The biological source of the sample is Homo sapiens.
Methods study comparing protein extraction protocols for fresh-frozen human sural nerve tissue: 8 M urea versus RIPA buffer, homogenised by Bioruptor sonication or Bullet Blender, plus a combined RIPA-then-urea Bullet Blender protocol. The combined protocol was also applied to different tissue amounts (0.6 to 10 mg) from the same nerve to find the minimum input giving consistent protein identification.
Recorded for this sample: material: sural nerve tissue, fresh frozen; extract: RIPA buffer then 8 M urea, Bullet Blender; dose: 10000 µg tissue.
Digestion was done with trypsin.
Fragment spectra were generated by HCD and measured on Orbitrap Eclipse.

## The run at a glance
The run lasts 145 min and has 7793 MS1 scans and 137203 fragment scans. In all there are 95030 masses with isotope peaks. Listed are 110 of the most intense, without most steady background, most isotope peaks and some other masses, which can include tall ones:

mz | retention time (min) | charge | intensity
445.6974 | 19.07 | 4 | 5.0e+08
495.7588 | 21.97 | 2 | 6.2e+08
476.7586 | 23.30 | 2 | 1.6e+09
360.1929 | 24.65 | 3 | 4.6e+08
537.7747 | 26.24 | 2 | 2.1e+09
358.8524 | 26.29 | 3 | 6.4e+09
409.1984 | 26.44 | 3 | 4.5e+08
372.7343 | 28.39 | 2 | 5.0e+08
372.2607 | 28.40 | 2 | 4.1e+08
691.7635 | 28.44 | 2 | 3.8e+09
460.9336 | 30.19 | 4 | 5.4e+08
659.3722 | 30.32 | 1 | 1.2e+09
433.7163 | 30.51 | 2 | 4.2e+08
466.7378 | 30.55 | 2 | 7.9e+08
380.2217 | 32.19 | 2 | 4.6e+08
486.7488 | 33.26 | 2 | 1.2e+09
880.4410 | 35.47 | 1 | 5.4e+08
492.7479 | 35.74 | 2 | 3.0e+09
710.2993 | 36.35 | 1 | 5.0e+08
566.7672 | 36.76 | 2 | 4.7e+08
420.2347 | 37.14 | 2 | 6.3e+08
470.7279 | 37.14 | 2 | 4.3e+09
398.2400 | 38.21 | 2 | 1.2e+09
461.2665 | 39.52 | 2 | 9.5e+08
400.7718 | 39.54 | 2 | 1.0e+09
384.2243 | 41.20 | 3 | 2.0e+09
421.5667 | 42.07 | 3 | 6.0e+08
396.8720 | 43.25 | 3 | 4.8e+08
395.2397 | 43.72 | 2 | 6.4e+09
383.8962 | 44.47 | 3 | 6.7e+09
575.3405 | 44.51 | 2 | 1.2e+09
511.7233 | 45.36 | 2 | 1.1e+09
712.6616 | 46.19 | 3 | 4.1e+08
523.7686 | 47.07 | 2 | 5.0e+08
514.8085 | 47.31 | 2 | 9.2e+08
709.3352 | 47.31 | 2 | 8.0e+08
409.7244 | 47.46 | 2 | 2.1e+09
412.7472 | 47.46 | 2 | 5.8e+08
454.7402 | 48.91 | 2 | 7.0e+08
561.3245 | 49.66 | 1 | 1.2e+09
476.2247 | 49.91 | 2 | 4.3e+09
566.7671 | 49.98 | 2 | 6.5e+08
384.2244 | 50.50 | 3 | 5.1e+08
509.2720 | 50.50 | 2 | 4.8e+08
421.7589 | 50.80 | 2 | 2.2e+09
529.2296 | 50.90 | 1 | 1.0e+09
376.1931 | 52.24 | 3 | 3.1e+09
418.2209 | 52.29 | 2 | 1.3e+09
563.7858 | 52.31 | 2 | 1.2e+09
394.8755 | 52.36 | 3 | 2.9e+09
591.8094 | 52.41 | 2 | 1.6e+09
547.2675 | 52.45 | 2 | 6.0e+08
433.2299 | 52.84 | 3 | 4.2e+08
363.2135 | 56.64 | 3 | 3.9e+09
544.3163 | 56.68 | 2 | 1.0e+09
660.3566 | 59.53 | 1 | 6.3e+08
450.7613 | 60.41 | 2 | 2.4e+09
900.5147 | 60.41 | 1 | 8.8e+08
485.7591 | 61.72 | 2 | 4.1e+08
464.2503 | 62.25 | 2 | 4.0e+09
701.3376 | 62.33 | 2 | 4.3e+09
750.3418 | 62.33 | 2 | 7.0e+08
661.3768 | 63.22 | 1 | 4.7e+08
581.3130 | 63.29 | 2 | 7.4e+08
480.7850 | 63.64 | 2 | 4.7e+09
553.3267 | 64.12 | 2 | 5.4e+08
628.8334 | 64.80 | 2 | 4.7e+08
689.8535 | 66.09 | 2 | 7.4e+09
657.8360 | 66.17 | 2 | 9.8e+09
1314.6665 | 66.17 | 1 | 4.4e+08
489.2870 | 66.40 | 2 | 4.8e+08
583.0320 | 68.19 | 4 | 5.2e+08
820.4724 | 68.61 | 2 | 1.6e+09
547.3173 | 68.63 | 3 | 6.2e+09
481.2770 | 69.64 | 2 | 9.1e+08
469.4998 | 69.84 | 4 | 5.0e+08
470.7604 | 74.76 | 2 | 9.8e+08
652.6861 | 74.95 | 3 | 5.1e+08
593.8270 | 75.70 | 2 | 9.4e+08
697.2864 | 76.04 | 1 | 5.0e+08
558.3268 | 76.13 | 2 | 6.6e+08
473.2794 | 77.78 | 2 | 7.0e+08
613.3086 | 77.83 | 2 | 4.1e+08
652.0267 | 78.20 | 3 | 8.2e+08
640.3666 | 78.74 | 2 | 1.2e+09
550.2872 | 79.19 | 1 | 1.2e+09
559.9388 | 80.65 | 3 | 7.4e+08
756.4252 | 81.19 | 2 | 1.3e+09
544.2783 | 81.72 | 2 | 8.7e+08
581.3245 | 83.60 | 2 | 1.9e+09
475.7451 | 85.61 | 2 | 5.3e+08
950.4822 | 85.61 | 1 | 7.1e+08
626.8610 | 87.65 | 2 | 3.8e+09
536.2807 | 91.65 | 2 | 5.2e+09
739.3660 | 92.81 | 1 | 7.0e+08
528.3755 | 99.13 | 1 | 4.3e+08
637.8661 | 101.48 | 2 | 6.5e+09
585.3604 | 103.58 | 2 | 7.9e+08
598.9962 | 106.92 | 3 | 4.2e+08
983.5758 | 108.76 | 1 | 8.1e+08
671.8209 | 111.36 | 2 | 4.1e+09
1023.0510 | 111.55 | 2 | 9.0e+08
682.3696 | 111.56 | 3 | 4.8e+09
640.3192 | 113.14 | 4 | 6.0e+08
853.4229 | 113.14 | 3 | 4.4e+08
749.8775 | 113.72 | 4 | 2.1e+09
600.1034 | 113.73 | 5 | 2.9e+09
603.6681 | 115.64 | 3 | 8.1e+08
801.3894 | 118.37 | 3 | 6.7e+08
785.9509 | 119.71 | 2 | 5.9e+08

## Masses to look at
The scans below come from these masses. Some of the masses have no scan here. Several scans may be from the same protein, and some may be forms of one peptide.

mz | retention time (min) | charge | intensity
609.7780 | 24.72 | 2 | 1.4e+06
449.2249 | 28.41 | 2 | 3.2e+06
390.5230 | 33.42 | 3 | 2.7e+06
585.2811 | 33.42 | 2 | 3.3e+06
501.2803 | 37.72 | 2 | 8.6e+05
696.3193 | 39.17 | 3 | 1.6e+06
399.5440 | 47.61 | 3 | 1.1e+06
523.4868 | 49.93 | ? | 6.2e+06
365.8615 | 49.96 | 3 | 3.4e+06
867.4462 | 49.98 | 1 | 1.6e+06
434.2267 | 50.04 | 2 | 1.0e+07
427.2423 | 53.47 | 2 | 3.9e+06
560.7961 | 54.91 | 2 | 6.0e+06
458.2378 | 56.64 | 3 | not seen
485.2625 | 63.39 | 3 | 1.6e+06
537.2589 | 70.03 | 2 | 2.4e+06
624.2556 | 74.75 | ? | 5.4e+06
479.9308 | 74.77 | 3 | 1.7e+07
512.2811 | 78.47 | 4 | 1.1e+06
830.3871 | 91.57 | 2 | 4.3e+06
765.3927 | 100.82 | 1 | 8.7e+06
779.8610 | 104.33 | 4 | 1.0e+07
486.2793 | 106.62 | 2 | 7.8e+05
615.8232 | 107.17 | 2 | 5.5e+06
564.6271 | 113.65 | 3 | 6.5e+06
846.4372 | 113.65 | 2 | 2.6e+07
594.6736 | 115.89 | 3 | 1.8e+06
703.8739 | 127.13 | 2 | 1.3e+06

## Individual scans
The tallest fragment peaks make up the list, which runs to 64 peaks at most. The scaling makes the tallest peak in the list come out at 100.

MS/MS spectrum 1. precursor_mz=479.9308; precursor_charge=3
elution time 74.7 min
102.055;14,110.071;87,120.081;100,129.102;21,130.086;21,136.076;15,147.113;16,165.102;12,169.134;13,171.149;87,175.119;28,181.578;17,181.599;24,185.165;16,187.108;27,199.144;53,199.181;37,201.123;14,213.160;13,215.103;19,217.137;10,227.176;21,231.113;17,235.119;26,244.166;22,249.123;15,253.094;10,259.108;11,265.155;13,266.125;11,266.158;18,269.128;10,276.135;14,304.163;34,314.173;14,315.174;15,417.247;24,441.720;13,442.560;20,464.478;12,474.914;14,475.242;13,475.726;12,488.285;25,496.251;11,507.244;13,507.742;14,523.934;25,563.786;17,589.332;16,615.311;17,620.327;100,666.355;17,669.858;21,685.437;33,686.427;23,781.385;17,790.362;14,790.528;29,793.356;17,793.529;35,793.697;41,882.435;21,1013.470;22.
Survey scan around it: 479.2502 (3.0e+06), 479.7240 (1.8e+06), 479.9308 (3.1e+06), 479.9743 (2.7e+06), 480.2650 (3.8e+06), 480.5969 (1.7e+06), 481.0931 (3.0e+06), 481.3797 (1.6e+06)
Likeliest peptide: VVLLMTDGIDHPK
Conf.: 0.99
Protein: Collagen alpha-1(XXVIII) chain (COL28A1, Q2UY09)
Interpreted peaks:
110.07  H immonium
129.10  y1-H2O
130.09  y1-NH3
147.11  y1
171.15  a2
199.14  b2
244.17  y2
441.72  y8++
496.25  y4
507.24  y9++
507.74  y9++ isotope
563.79  y10++
620.33  y11++
666.36  y6
669.86  y12++
781.39  y7
882.44  y8
1013.47  y9

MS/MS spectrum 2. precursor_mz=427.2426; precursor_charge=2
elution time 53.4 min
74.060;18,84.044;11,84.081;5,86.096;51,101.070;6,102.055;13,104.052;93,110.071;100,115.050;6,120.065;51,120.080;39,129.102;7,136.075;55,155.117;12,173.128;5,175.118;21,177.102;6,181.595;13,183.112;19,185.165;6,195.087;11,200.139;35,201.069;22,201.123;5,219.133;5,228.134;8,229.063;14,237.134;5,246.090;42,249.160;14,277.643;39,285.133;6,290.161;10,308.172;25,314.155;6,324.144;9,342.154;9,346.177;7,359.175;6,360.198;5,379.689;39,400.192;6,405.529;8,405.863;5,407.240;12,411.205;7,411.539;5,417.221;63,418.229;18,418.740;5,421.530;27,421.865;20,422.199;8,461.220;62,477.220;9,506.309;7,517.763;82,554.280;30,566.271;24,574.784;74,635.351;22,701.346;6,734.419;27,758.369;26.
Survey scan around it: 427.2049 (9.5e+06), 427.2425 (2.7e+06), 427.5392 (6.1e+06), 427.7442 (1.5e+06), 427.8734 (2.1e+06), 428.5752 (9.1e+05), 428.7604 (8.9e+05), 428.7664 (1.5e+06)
Likeliest peptide: GLHVVEVT
Conf.: 0.95
Protein: Filamin-B (FLNB, O75369)
Interpreted peaks:
74.06  T immonium
84.04  E-H2O immonium
86.10  L/I immonium
102.06  y1-H2O
110.07  H immonium
120.07  y1
201.12  y2-H2O
219.13  y2
290.16  b3-H2O
308.17  b3
407.24  b4
506.31  b5
635.35  b6
734.42  b7

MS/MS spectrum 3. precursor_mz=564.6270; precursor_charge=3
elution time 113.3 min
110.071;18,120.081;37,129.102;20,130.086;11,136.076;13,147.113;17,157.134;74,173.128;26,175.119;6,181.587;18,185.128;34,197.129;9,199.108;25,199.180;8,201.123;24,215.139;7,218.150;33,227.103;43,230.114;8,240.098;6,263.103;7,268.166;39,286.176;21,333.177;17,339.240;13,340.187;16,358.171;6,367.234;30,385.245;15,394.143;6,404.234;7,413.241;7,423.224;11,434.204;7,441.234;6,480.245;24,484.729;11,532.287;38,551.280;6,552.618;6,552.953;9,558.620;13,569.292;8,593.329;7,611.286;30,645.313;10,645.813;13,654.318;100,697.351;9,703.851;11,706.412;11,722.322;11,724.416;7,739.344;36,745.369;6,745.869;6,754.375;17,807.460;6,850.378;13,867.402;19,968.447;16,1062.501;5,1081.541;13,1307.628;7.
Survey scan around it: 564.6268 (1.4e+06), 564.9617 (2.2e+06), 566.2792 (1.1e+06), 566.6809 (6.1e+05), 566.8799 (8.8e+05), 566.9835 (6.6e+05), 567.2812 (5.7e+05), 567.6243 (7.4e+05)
Likeliest peptide: ALTVPELTQQMFDAK
Conf.: 0.99
Protein: Tubulin beta-4B chain (TUBB4B, P68371) (or a close relative)
Interpreted peaks:
120.08  F immonium
129.10  y1-H2O
130.09  y1-NH3
147.11  y1
157.13  a2
185.13  b2
197.13  int. VP
199.11  int. PE-CO
201.12  y2-NH3
215.14  int. LT
218.15  y2
227.10  int. PE
230.11  int. TQ
263.10  int. FD
268.17  b3-H2O
286.18  b3
333.18  y3
340.19  int. PEL
358.17  int. TQQ
367.23  b4-H2O
385.25  b4
394.14  int. MFD
434.20  y7++
441.23  int. PELT
480.25  y4
484.73  y8++
558.62  precursor-H2O+++
569.29  int. PELTQ
593.33  b6-H2O
611.29  y5
645.31  y11-H2O++
645.81  y11-H2O++ isotope
654.32  y11++
697.35  int. PELTQQ
703.85  y12++
706.41  b7-H2O
722.32  y6-NH3
739.34  y6
745.37  y13-H2O++
745.87  y13-NH3++
754.38  y13++
807.46  b8-H2O
850.38  y7-NH3
867.40  y7
968.45  y8
1081.54  y9
1307.63  y11

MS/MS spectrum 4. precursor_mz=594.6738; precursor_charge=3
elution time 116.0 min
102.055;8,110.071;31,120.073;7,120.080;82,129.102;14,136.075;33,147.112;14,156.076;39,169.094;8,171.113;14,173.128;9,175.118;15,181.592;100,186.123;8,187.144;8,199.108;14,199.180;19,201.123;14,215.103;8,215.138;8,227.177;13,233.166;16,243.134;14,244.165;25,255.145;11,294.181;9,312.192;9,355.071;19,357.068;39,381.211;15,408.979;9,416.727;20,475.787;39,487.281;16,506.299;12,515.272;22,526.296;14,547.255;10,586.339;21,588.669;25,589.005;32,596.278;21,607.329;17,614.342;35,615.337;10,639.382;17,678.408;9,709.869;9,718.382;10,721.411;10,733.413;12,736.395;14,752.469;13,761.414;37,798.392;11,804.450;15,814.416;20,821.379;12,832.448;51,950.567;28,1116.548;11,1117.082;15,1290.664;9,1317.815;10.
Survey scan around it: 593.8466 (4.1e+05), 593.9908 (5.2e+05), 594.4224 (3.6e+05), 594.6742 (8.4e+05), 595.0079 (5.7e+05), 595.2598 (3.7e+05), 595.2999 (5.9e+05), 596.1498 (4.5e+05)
Likeliest peptide: RNPFVFAPTLLTVAVH
Conf.: 0.99
Protein: Afamin (AFM, P43652)
Interpreted peaks:
110.07  H immonium
120.08  F immonium
156.08  y1
171.11  int. VA
173.13  int. TV-CO
187.14  int. TL-CO
199.11  int. PT
199.18  int. LL-CO
201.12  int. TV
215.14  int. TL
227.18  int. LL
255.15  y2
294.18  int. PTL-H2O
312.19  int. PTL
381.21  b6++
416.73  b7++
475.79  y9++
487.28  a4
515.27  b4
526.30  y5
588.67  precursor-H2O+++
589.01  precursor-H2O+++ isotope
614.34  b5
639.38  y6
733.41  a6
752.47  y7
761.41  b6
804.45  y15-H2O++
832.45  b7
950.57  y9

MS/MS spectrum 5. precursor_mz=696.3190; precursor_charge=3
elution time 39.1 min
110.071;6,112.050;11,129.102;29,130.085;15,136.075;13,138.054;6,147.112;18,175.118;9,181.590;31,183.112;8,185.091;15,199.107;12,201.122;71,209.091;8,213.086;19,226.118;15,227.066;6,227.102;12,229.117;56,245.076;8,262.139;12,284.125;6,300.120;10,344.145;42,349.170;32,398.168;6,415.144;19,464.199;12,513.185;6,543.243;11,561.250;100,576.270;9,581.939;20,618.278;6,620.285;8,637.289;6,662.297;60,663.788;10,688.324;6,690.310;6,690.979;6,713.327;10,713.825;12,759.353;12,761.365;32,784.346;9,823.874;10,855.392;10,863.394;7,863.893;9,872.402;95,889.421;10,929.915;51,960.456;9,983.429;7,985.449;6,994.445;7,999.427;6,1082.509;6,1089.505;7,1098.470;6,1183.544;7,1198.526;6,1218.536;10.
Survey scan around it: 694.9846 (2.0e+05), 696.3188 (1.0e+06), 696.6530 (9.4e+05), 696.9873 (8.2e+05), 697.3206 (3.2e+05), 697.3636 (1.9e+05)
Likeliest peptide: VEDPEGNKEEAQVTPDSDK
Conf.: 0.99
Protein: Filamin-B (FLNB, O75369)
Interpreted peaks:
129.10  y1-H2O
130.09  y1-NH3
147.11  y1
185.09  int. DP-CO
199.11  int. TP
201.12  a2
209.09  int. PE-H2O
213.09  int. DP
227.07  int. ED-H2O
227.10  int. PE
229.12  b2
245.08  int. ED
262.14  y2
284.13  int. PEG
300.12  int. PDS
344.15  b3
349.17  y3
398.17  int. PEGN
415.14  int. PDSD
464.20  y4
543.24  y5-H2O
561.25  y5
581.94  y16+++
662.30  y6
663.79  b12++
690.31  precursor-H2O+++
713.33  b13++
713.83  b13++ isotope
759.35  y14++
761.37  y7
823.87  y15++
863.39  y16-H2O++
863.89  y16-NH3++
872.40  y16++
889.42  y8
929.92  y17++
960.46  y9
994.45  y18++
1089.51  y10
1198.53  b11
1218.54  y11

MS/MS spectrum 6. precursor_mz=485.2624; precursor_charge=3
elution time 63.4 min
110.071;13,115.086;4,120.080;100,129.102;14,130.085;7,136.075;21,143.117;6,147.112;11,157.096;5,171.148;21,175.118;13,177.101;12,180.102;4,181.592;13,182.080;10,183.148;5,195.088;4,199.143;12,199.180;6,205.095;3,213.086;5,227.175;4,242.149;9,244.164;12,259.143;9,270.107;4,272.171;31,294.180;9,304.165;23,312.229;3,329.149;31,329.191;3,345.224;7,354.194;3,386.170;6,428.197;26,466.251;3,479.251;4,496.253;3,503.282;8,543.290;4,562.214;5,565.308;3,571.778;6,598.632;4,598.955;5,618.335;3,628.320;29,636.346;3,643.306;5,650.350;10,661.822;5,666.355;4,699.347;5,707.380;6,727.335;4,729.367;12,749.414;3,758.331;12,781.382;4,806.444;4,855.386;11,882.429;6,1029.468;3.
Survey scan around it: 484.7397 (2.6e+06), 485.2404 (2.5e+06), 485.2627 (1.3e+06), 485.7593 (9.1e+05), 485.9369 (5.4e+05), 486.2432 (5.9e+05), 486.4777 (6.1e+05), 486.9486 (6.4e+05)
Relative to scan 1, this peptide measures about 15.99 Da heavier. Shared peaks include that scan's b2, y1, y2, y4, y6, y7 and y8. Shifted by that mass, divided by the ion's charge: scan 1's y9 to 1029.47, y10++ to 571.78, y11++ to 628.32.
Likeliest peptide: VVLLM(ox)TDGIDHPK
Conf.: 0.99
Protein: Collagen alpha-1(XXVIII) chain (COL28A1, Q2UY09)
Interpreted peaks:
110.07  H immonium
129.10  y1-H2O
130.09  y1-NH3
147.11  y1
171.15  a2
199.14  b2
244.16  y2
312.23  b3
496.25  y4
571.78  y10++
628.32  y11++
666.36  y6
781.38  y7
882.43  y8
1029.47  y9

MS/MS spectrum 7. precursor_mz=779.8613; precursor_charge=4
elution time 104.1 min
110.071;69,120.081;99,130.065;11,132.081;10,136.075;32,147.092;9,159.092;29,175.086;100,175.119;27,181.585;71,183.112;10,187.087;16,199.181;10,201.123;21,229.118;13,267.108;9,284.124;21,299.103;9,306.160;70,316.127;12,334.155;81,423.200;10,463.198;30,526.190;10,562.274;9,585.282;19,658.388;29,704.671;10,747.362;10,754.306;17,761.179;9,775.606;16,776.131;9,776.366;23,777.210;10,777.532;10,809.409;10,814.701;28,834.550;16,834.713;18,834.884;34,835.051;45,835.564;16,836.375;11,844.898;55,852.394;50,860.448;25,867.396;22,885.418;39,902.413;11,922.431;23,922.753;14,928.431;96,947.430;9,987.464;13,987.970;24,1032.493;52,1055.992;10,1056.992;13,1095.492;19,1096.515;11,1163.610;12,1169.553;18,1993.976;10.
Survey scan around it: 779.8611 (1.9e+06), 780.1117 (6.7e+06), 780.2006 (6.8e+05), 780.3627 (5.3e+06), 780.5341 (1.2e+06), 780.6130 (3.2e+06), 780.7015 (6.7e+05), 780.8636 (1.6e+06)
Likeliest peptide: FWEVISDEHGIDPTGTYHGDSDLQLER
Conf.: 0.99
Protein: Tubulin beta-4B chain (TUBB4B, P68371) (or a close relative)
Interpreted peaks:
110.07  H immonium
120.08  F immonium
136.08  Y immonium
159.09  W immonium
175.12  y1
183.11  int. IS-H2O
201.12  int. IS
229.12  int. EV
267.11  int. EH
306.16  a2
316.13  int. WE
334.16  b2
423.20  int. HGID
463.20  b3
585.28  y10++
658.39  y5
775.61  precursor-NH3++++
814.70  y22+++
844.90  y15++
852.39  y23+++
860.45  y7
885.42  y24+++
902.41  y16++
928.43  y25+++
987.46  y18++
987.97  y18++ isotope
1032.49  y9
1055.99  y19++
1169.55  y10

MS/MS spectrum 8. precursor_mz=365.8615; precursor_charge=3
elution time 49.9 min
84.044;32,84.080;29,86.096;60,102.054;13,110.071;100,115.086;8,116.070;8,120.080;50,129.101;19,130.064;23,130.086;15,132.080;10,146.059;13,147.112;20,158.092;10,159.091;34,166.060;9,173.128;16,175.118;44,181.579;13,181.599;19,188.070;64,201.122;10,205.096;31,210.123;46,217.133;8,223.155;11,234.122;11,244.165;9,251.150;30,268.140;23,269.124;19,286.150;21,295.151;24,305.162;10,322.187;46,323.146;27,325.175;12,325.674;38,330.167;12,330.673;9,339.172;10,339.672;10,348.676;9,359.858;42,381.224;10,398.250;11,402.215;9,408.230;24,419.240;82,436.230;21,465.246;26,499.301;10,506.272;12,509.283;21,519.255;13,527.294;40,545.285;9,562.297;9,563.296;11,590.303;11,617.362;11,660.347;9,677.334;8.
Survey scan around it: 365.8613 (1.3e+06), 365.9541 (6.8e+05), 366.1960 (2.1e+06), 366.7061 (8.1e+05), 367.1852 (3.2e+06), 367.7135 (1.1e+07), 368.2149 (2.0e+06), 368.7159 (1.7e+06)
Likeliest peptide: GGAHIPGSPFR
Conf.: 0.99
Protein: Filamin-B (FLNB, O75369)
Interpreted peaks:
86.10  L/I immonium
110.07  H immonium
120.08  F immonium
158.09  a3
175.12  y1
210.12  y3++
223.16  int. HI-CO
251.15  int. HI
295.15  a4
305.16  y2-NH3
322.19  y2
323.15  b4
330.17  b8-H2O++
330.67  y6++
339.17  b8++
359.86  precursor-H2O+++
402.22  y3-NH3
419.24  y3
436.23  b5
506.27  y4
545.29  y5-H2O
563.30  y5
590.30  b7
660.35  y6
677.33  b8

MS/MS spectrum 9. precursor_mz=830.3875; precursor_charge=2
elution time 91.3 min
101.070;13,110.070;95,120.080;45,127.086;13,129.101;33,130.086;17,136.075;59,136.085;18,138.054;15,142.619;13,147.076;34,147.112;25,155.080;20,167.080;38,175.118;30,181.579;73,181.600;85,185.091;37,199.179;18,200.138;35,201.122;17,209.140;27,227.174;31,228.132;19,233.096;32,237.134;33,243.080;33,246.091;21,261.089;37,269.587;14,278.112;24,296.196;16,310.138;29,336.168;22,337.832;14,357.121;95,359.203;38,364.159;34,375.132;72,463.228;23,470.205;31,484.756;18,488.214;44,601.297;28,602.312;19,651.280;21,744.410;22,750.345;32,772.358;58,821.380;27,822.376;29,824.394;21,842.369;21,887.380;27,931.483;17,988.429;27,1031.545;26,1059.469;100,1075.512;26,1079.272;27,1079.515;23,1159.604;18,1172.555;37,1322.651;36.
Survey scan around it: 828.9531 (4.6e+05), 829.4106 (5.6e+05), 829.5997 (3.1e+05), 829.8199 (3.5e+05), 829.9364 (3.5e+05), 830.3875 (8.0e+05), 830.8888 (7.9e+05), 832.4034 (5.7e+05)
Likeliest peptide: EMNLIATDPEHVYQ
Conf.: 0.99
Protein: Collagen alpha-1(XXVIII) chain (COL28A1, Q2UY09)
Interpreted peaks:
101.07  Q immonium
110.07  H immonium
136.08  Y immonium
147.08  y1
199.18  int. LI-CO
200.14  int. NL-CO
209.14  int. HV-CO
227.17  int. LI
228.13  int. NL
233.10  a2
237.13  int. HV
243.08  b2-H2O
246.09  int. MN
261.09  b2
310.14  y2
357.12  b3-H2O
364.16  int. PEH
375.13  b3
463.23  int. PEHV
470.21  b4-H2O
488.21  b4
601.30  b5
772.36  y6
821.38  precursor-H2O++
887.38  y7
988.43  y8
1059.47  y9
1172.56  y10

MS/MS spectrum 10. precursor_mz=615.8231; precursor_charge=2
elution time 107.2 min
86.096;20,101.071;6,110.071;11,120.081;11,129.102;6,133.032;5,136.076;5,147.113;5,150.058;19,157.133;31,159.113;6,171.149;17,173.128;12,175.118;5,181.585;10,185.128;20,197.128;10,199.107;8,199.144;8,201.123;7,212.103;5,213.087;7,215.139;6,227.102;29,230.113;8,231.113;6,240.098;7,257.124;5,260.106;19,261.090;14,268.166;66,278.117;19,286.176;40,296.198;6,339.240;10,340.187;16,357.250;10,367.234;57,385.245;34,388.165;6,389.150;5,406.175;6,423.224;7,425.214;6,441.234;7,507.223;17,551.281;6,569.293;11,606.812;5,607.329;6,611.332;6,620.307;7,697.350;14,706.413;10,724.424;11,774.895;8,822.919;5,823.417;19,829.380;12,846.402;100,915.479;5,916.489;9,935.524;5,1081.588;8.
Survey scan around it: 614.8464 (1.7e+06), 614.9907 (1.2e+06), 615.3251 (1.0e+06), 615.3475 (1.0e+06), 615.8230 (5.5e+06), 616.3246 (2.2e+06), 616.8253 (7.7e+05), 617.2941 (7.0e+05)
Against scan 3, this peptide measures about 461.23 Da lighter. The peaks in common include scan 3's b2, b3 and b4. Shifted by that mass: that scan's y5 to 150.06 (y1 here), y6 to 278.12 (y2 here), y7 to 406.18 (y3 here), y8 to 507.22 (y4 here), y9 to 620.31 (y5 here).
Likeliest peptide: ALTVPELTQQM
Conf.: 0.99
Protein: Tubulin beta-4B chain (TUBB4B, P68371) (or a close relative)
Interpreted peaks:
86.10  L/I immonium
101.07  Q immonium
150.06  y1
157.13  a2
173.13  int. TV-CO
185.13  b2
197.13  int. VP
199.11  int. PE-CO
201.12  int. TV
212.10  int. TQ-H2O
215.14  int. LT
227.10  int. PE
230.11  int. TQ
257.12  int. QQ
260.11  y2-H2O
261.09  y2-NH3
268.17  b3-H2O
278.12  y2
286.18  b3
340.19  int. PEL
357.25  a4
367.23  b4-H2O
385.25  b4
388.17  y3-H2O
389.15  y3-NH3
406.18  y3
441.23  int. PELT
507.22  y4
569.29  int. PELTQ
606.81  precursor-H2O++
620.31  y5
697.35  int. PELTQQ
706.41  b7-H2O
724.42  b7
829.38  y7-NH3
846.40  y7
935.52  b9-H2O
1081.59  b10

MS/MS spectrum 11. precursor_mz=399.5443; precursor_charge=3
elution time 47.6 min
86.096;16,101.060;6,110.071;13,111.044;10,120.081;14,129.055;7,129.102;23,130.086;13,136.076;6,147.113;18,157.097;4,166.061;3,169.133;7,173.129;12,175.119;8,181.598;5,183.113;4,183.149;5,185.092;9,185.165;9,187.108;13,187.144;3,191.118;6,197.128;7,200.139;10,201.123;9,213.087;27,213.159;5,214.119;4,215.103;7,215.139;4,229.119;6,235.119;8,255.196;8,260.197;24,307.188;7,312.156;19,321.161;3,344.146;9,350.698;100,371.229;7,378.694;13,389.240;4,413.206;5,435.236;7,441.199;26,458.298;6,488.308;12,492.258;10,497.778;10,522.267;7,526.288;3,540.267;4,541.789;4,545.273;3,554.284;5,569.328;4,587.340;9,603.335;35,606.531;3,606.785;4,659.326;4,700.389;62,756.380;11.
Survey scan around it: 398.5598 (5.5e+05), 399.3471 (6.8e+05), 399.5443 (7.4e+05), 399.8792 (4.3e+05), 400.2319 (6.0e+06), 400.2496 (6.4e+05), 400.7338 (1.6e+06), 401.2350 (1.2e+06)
Likeliest peptide: GGVNIPHSPYR
Conf.: 0.90
Protein: Filamin-B (FLNB, O75369)
Interpreted peaks:
86.10  L/I immonium
110.07  H immonium
136.08  Y immonium
175.12  y1
214.12  b3
378.69  y6++
435.24  y3
492.26  y8++
522.27  y4
541.79  y9++
659.33  y5
756.38  y6

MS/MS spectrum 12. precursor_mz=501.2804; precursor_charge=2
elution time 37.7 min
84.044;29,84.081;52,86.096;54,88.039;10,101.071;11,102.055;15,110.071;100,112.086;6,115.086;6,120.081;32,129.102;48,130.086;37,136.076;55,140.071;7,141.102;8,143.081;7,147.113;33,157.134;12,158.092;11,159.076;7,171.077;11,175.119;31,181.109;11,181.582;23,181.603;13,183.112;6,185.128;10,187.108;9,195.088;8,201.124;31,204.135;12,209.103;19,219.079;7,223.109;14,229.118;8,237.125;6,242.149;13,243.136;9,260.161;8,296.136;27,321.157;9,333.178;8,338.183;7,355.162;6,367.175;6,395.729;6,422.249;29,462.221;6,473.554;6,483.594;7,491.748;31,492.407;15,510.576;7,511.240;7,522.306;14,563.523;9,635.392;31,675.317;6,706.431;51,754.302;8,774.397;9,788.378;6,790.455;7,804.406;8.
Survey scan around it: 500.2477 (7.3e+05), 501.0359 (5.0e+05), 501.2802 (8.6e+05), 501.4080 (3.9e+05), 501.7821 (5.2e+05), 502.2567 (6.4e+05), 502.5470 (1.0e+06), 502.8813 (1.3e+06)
Likeliest peptide: TGHALALYR
Conf.: 0.99
Protein: Rab GDP dissociation inhibitor beta (GDI2, P50395) (or a close relative)
Interpreted peaks:
86.10  L/I immonium
110.07  H immonium
112.09  R-NH3 immonium
136.08  Y immonium
158.09  y1-NH3
159.08  b2
175.12  y1
296.14  b3
321.16  y2-NH3
338.18  y2
367.18  b4
422.25  y7++
522.31  y4
635.39  y5
706.43  y6

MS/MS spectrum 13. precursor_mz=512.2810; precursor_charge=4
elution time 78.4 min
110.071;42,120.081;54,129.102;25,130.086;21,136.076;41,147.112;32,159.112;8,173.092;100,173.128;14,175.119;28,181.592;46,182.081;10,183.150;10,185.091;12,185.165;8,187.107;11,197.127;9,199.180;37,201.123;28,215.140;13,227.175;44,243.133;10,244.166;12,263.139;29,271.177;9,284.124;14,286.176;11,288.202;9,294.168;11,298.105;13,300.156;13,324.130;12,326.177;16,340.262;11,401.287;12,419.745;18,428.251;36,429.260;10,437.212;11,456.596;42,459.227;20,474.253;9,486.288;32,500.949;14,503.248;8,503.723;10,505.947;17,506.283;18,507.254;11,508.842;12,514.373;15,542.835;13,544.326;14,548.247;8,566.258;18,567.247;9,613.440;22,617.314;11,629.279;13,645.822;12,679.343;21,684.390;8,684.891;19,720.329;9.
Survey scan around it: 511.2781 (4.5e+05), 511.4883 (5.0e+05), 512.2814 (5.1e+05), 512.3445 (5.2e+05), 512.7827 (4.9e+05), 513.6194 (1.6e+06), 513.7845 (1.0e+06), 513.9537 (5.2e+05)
Likeliest peptide: LEGHELPADLPPHLVPPSK
Conf.: 0.99
Protein: EH domain-containing protein 1 (EHD1, Q9H4M9)
Interpreted peaks:
110.07  H immonium
129.10  y1-H2O
130.09  y1-NH3
147.11  y1
215.14  a2
243.13  b2
284.12  int. PAD
300.16  b3
324.13  int. EGH
428.25  y4
437.21  b4
456.60  y13+++
486.29  y9++
542.84  y10++
544.33  int. PPHLV
548.25  b5-H2O
566.26  b5
679.34  b6
684.39  y13++

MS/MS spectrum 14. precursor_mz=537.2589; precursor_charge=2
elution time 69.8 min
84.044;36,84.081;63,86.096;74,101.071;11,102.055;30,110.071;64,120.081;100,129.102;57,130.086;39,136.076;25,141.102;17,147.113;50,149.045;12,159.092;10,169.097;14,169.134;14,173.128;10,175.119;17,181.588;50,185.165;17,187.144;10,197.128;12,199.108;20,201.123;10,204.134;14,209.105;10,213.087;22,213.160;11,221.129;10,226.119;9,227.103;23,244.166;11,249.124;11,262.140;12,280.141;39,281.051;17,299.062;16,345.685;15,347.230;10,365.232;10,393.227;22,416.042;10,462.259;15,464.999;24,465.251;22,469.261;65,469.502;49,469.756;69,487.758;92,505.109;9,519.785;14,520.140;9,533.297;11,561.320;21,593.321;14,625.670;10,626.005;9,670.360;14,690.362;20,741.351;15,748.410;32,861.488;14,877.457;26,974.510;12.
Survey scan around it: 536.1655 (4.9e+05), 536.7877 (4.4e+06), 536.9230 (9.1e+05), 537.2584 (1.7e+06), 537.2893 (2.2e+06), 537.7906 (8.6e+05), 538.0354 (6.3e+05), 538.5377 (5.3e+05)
Likeliest peptide: unassigned

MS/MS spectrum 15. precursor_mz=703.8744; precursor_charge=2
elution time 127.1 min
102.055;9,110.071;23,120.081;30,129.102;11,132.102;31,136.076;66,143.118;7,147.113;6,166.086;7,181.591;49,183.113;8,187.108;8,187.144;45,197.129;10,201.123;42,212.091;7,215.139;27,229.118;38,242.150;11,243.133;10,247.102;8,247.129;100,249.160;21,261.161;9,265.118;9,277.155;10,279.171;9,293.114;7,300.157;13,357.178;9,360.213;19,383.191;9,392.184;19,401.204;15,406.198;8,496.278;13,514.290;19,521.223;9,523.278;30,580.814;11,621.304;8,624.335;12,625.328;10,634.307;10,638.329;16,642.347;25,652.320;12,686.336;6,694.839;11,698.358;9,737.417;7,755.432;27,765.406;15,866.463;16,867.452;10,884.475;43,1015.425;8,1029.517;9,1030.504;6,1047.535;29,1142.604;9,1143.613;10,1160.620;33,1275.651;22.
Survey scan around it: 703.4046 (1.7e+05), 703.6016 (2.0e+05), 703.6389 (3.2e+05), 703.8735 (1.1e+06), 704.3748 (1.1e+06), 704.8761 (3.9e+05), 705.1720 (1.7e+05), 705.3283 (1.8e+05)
Likeliest peptide: TLADLQLEYLDL
Conf.: 0.99
Protein: Aldo-keto reductase family 1 member A1 (AKR1A1, P14550)
Interpreted peaks:
102.06  E immonium
132.10  y1
136.08  Y immonium
187.14  a2
197.13  b2-H2O
215.14  b2
229.12  y2-H2O
242.15  int. LQ
243.13  int. LE
247.13  y2
249.16  int. YL-CO
265.12  int. EY-CO
277.16  int. YL
293.11  int. EY
300.16  int. LAD
357.18  int. DLQ
360.21  y3
383.19  b4-H2O
392.18  int. YLD
401.20  b4
406.20  int. LEY
496.28  b5-H2O
514.29  b5
521.22  int. EYLD
523.28  y4
624.34  b6-H2O
634.31  y5-H2O
642.35  b6
652.32  y5
737.42  b7-H2O
755.43  b7
765.41  y6
866.46  b8-H2O
867.45  b8-NH3
884.48  b8
1030.50  b9-NH3
1047.54  b9
1142.60  b10-H2O
1143.61  b10-H2O isotope
1160.62  b10
1275.65  b11

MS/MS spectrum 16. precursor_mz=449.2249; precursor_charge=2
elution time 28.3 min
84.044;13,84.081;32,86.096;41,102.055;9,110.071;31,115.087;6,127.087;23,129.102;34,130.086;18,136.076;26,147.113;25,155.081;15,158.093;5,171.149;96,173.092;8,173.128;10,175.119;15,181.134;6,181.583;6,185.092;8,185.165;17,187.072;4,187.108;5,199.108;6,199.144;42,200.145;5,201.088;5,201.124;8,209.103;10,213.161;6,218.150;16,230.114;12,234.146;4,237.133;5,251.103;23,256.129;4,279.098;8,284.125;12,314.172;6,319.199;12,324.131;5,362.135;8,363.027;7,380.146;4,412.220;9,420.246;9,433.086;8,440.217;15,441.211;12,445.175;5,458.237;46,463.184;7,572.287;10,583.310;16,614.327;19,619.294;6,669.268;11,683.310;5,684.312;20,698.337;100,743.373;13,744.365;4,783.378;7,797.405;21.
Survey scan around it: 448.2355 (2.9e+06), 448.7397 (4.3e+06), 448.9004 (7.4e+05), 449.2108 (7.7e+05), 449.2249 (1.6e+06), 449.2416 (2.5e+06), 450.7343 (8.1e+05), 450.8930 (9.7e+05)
Likeliest peptide: GPEGVPGER
Conf.: 0.95
Protein: Collagen alpha-1(XXVIII) chain (COL28A1, Q2UY09)
Interpreted peaks:
84.04  E-H2O immonium
102.06  E immonium
127.09  a2
155.08  b2
158.09  y1-NH3
175.12  y1
256.13  a3
284.13  b3
412.22  a5
440.22  b5
441.21  y4-NH3
458.24  y4
614.33  y6
743.37  y7

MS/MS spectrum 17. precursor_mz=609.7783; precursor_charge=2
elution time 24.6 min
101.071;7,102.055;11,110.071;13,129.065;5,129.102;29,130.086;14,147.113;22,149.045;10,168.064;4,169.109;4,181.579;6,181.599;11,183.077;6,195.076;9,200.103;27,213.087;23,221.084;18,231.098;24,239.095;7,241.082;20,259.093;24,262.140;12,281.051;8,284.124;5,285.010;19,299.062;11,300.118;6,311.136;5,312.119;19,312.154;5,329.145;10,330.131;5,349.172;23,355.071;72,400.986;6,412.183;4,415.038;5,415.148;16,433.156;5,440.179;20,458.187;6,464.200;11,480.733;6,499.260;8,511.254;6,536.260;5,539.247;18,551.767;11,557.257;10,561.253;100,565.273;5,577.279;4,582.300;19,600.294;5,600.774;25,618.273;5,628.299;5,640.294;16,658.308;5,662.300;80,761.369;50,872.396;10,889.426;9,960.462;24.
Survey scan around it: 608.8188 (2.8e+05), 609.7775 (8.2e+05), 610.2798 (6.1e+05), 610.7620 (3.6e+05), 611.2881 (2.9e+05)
Compared with scan 5, the neutral mass is about 868.39 Da lighter. Shared peaks include that scan's y2, y3, y4, y5, y6, y7, y8 and y9. Shifted by that mass: scan 5's b11 to 330.13 (b3 here).
Likeliest peptide: EEAQVTPDSDK
Conf.: 0.99
Protein: Filamin-B (FLNB, O75369)
Interpreted peaks:
101.07  Q immonium
102.06  a1
129.10  y1-H2O
130.09  y1-NH3
147.11  y1
200.10  int. AQ
213.09  int. PD
231.10  a2
241.08  b2-H2O
259.09  b2
262.14  y2
300.12  int. PDS
311.14  int. EAQ-H2O
312.12  b3-H2O
329.15  int. EAQ
330.13  b3
349.17  y3
415.15  int. PDSD
440.18  b4-H2O
458.19  b4
464.20  y4
480.73  y9++
539.25  b5-H2O
557.26  b5
561.25  y5
600.77  precursor-H2O++
640.29  b6-H2O
658.31  b6
662.30  y6
761.37  y7
872.40  y8-NH3
889.43  y8
960.46  y9

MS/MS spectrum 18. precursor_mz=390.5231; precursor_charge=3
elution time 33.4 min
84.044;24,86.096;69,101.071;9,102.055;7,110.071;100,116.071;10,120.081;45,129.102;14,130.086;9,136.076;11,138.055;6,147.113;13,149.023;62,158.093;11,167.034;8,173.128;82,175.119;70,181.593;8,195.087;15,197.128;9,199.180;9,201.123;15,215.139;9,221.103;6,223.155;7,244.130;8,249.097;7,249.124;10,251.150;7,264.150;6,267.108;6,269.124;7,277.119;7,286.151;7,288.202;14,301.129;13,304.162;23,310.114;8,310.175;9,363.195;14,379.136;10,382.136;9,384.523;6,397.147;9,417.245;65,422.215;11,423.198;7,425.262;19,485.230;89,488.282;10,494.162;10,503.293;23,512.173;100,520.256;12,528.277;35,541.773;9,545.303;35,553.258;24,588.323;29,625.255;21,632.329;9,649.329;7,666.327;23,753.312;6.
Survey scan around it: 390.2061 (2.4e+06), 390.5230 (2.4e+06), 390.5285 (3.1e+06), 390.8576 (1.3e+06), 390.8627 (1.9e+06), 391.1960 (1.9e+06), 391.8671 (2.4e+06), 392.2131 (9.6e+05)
Likeliest peptide: HGDSDLQLER
Conf.: 0.99
Protein: Tubulin beta-4B chain (TUBB4B, P68371) (or a close relative)
Interpreted peaks:
84.04  E-H2O immonium
86.10  L/I immonium
101.07  Q immonium
102.06  E immonium
110.07  H immonium
158.09  y1-NH3
175.12  y1
195.09  b2
264.15  y4-H2O++
286.15  y2-H2O
304.16  y2
310.11  b3
379.14  b4-H2O
384.52  precursor-H2O+++
397.15  b4
417.25  y3
422.22  y7-NH3++
494.16  b5-H2O
512.17  b5
528.28  y4-NH3
545.30  y4
625.26  b6
753.31  b7

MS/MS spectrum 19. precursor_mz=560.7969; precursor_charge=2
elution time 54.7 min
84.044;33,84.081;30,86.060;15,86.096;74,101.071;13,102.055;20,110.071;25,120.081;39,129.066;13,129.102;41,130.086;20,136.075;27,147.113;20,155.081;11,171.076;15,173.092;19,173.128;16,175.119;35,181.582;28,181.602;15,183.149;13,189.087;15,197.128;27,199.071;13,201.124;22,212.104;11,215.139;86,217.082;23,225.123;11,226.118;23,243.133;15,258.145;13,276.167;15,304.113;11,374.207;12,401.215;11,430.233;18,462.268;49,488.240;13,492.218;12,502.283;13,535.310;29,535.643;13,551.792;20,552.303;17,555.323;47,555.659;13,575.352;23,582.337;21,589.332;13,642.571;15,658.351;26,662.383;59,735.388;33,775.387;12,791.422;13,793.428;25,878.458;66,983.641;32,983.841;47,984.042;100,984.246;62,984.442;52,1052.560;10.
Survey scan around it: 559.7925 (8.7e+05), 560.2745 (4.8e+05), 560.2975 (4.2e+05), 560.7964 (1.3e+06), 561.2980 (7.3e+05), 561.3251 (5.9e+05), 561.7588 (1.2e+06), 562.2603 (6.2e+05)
Likeliest peptide: EISESLSVTR
Conf.: 0.99
Protein: Collagen alpha-1(XXVIII) chain (COL28A1, Q2UY09)
Interpreted peaks:
84.04  E-H2O immonium
86.10  L/I immonium
102.06  a1
175.12  y1
215.14  a2
225.12  b2-H2O
243.13  b2
276.17  y2
304.11  int. SES
462.27  y4
551.79  precursor-H2O++
575.35  y5
662.38  y6
791.42  y7
878.46  y8

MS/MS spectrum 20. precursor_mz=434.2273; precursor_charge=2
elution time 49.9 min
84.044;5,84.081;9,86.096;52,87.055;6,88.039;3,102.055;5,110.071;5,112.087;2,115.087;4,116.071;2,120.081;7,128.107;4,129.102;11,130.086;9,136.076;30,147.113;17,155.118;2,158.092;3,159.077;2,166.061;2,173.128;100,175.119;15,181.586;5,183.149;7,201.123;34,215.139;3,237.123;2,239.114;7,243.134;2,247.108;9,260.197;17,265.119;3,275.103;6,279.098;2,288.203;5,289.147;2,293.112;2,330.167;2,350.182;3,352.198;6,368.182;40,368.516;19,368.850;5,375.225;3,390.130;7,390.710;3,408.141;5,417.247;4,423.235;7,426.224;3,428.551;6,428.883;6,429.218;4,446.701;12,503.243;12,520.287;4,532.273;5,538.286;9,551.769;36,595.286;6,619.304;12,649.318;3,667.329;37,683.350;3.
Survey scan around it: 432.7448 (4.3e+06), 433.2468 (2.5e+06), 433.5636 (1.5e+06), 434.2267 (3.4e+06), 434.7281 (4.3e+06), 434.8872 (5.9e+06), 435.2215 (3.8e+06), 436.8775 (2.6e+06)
Likeliest peptide: SLEYDIK
Conf.: 0.99
Protein: Collagen alpha-1(XXVIII) chain (COL28A1, Q2UY09)
Interpreted peaks:
84.04  E-H2O immonium
84.08  K-NH3 immonium
86.10  L/I immonium
88.04  D immonium
102.06  E immonium
129.10  y1-H2O
130.09  y1-NH3
136.08  Y immonium
147.11  y1
173.13  a2
201.12  b2
215.14  int. LE-CO
243.13  int. LE
260.20  y2
265.12  int. EY-CO
275.10  int. EY-H2O
279.10  int. YD
293.11  int. EY
330.17  b3
375.23  y3
390.13  int. EYD-H2O
390.71  y6++
408.14  int. EYD
538.29  y4
649.32  y5-H2O
667.33  y5
Probably co-isolated: THLAPYSDELR, charge 3, m/z 434.55; its peaks: y1 175.12, b2 239.11, y2 288.20, b3 352.20, y3 417.25, b4 423.24, b5 520.29, y4 532.27, y5 619.30, b6 683.35

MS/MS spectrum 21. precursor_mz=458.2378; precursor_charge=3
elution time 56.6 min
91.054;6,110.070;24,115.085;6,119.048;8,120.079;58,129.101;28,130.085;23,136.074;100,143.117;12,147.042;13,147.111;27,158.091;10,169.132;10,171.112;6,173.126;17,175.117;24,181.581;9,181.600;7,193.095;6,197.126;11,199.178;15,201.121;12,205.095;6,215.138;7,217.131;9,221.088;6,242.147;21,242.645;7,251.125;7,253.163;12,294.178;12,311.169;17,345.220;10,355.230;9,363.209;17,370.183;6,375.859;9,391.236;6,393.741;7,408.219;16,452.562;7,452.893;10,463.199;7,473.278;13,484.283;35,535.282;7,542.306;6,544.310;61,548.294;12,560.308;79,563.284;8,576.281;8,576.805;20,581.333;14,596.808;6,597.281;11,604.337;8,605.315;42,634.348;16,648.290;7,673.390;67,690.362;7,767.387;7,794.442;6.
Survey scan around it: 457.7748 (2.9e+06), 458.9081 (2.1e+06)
Likeliest peptide: YGGPNHIVGSPFK
Conf.: 0.99
Protein: Filamin-B (FLNB, O75369)
Interpreted peaks:
110.07  H immonium
120.08  F immonium
129.10  y1-H2O
130.09  y1-NH3
136.07  Y immonium
147.11  y1
193.10  a2
221.09  b2
294.18  y2
452.56  precursor-NH3+++
452.89  precursor-NH3+++ isotope
535.28  y5
548.29  y10++
576.81  y11++
596.81  y12-NH3++
605.32  y12++
634.35  y6

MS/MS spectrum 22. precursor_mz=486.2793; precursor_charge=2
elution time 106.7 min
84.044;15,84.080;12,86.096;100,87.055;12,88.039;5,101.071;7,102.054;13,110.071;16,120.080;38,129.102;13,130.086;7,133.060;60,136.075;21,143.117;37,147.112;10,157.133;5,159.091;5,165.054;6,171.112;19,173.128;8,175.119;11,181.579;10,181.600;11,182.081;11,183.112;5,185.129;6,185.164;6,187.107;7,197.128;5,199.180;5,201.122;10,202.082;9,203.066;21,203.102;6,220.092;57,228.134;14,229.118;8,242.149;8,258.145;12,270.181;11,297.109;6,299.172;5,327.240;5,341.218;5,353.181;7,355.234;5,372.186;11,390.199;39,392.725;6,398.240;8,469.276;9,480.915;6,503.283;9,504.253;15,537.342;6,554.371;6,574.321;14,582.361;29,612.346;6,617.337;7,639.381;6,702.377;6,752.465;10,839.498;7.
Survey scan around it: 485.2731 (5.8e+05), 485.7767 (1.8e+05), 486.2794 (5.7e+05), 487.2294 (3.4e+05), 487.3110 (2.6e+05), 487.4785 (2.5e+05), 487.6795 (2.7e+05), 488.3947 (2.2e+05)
Likeliest peptide: GLVQALGLSN
Conf.: 0.99
Protein: Aldo-keto reductase family 1 member A1 (AKR1A1, P14550)
Interpreted peaks:
84.04  Q-NH3 immonium
86.10  L/I immonium
87.06  N immonium
101.07  Q immonium
133.06  y1
143.12  a2
157.13  int. AL-CO
171.11  b2
173.13  int. LS-CO
183.11  int. LS-H2O
185.13  int. AL
201.12  int. LS
202.08  y2-H2O
203.07  y2-NH3
220.09  y2
228.13  int. VQ
242.15  int. ALG
258.15  int. GLS
270.18  b3
299.17  int. VQA
341.22  int. LVQ
355.23  int. ALGL
372.19  y4-H2O
390.20  y4
398.24  b4
469.28  b5
503.28  y5
574.32  y6
582.36  b6
639.38  b7
702.38  y7
752.47  b8
839.50  b9

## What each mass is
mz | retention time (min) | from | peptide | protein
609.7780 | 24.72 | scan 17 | EEAQVTPDSDK | FLNB
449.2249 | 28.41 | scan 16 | GPEGVPGER | COL28A1
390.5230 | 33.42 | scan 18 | HGDSDLQLER | TUBB4B (or a close relative)
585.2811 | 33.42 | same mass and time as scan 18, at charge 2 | HGDSDLQLER | TUBB4B (or a close relative)
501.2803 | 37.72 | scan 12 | TGHALALYR | GDI2 (or a close relative)
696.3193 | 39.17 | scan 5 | VEDPEGNKEEAQVTPDSDK | FLNB
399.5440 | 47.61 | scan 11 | GGVNIPHSPYR | FLNB
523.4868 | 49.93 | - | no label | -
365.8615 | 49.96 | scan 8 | GGAHIPGSPFR | FLNB
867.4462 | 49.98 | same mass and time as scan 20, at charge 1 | SLEYDIK | COL28A1
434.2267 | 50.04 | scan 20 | SLEYDIK | COL28A1
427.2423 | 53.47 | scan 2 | GLHVVEVT | FLNB
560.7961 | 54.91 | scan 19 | EISESLSVTR | COL28A1
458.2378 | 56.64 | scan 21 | YGGPNHIVGSPFK | FLNB
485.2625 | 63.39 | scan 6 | VVLLM(ox)TDGIDHPK | COL28A1
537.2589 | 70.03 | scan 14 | no label | -
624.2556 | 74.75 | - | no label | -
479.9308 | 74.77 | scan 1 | VVLLMTDGIDHPK | COL28A1
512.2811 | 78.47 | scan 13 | LEGHELPADLPPHLVPPSK | EHD1
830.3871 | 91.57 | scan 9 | EMNLIATDPEHVYQ | COL28A1
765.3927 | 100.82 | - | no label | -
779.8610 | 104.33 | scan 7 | FWEVISDEHGIDPTGTYHGDSDLQLER | TUBB4B (or a close relative)
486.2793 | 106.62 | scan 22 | GLVQALGLSN | AKR1A1
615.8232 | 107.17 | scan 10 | ALTVPELTQQM | TUBB4B (or a close relative)
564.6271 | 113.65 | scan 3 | ALTVPELTQQMFDAK | TUBB4B (or a close relative)
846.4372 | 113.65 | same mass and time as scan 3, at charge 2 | ALTVPELTQQMFDAK | TUBB4B (or a close relative)
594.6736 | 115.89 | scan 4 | RNPFVFAPTLLTVAVH | AFM
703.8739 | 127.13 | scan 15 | TLADLQLEYLDL | AKR1A1

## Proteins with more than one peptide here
- Scans 1, 6, 9, 16, 19 and 20: 5 peptides of Collagen alpha-1(XXVIII) chain (COL28A1, Q2UY09). These scans cover residues 86-92, 155-167, 392-400, 948-961 and 1018-1027 of its 1125 residues.
- Scans 2, 5, 8, 11, 17 and 21: 6 peptides of Filamin-B (FLNB, O75369). These scans cover residues 293-311, 723-733, 1300-1307, 1402-1412 and 2456-2468 of its 2602 residues.
- Scans 3, 7, 10 and 18: 4 peptides of Tubulin beta-4B chain (TUBB4B, P68371). These scans cover residues 20-46 and 283-297 of its 445 residues. Each could also come from a close relative.
- Scans 15 and 22: 2 peptides of Aldo-keto reductase family 1 member A1 (AKR1A1, P14550). These scans cover residues 98-109 and 154-163 of its 325 residues.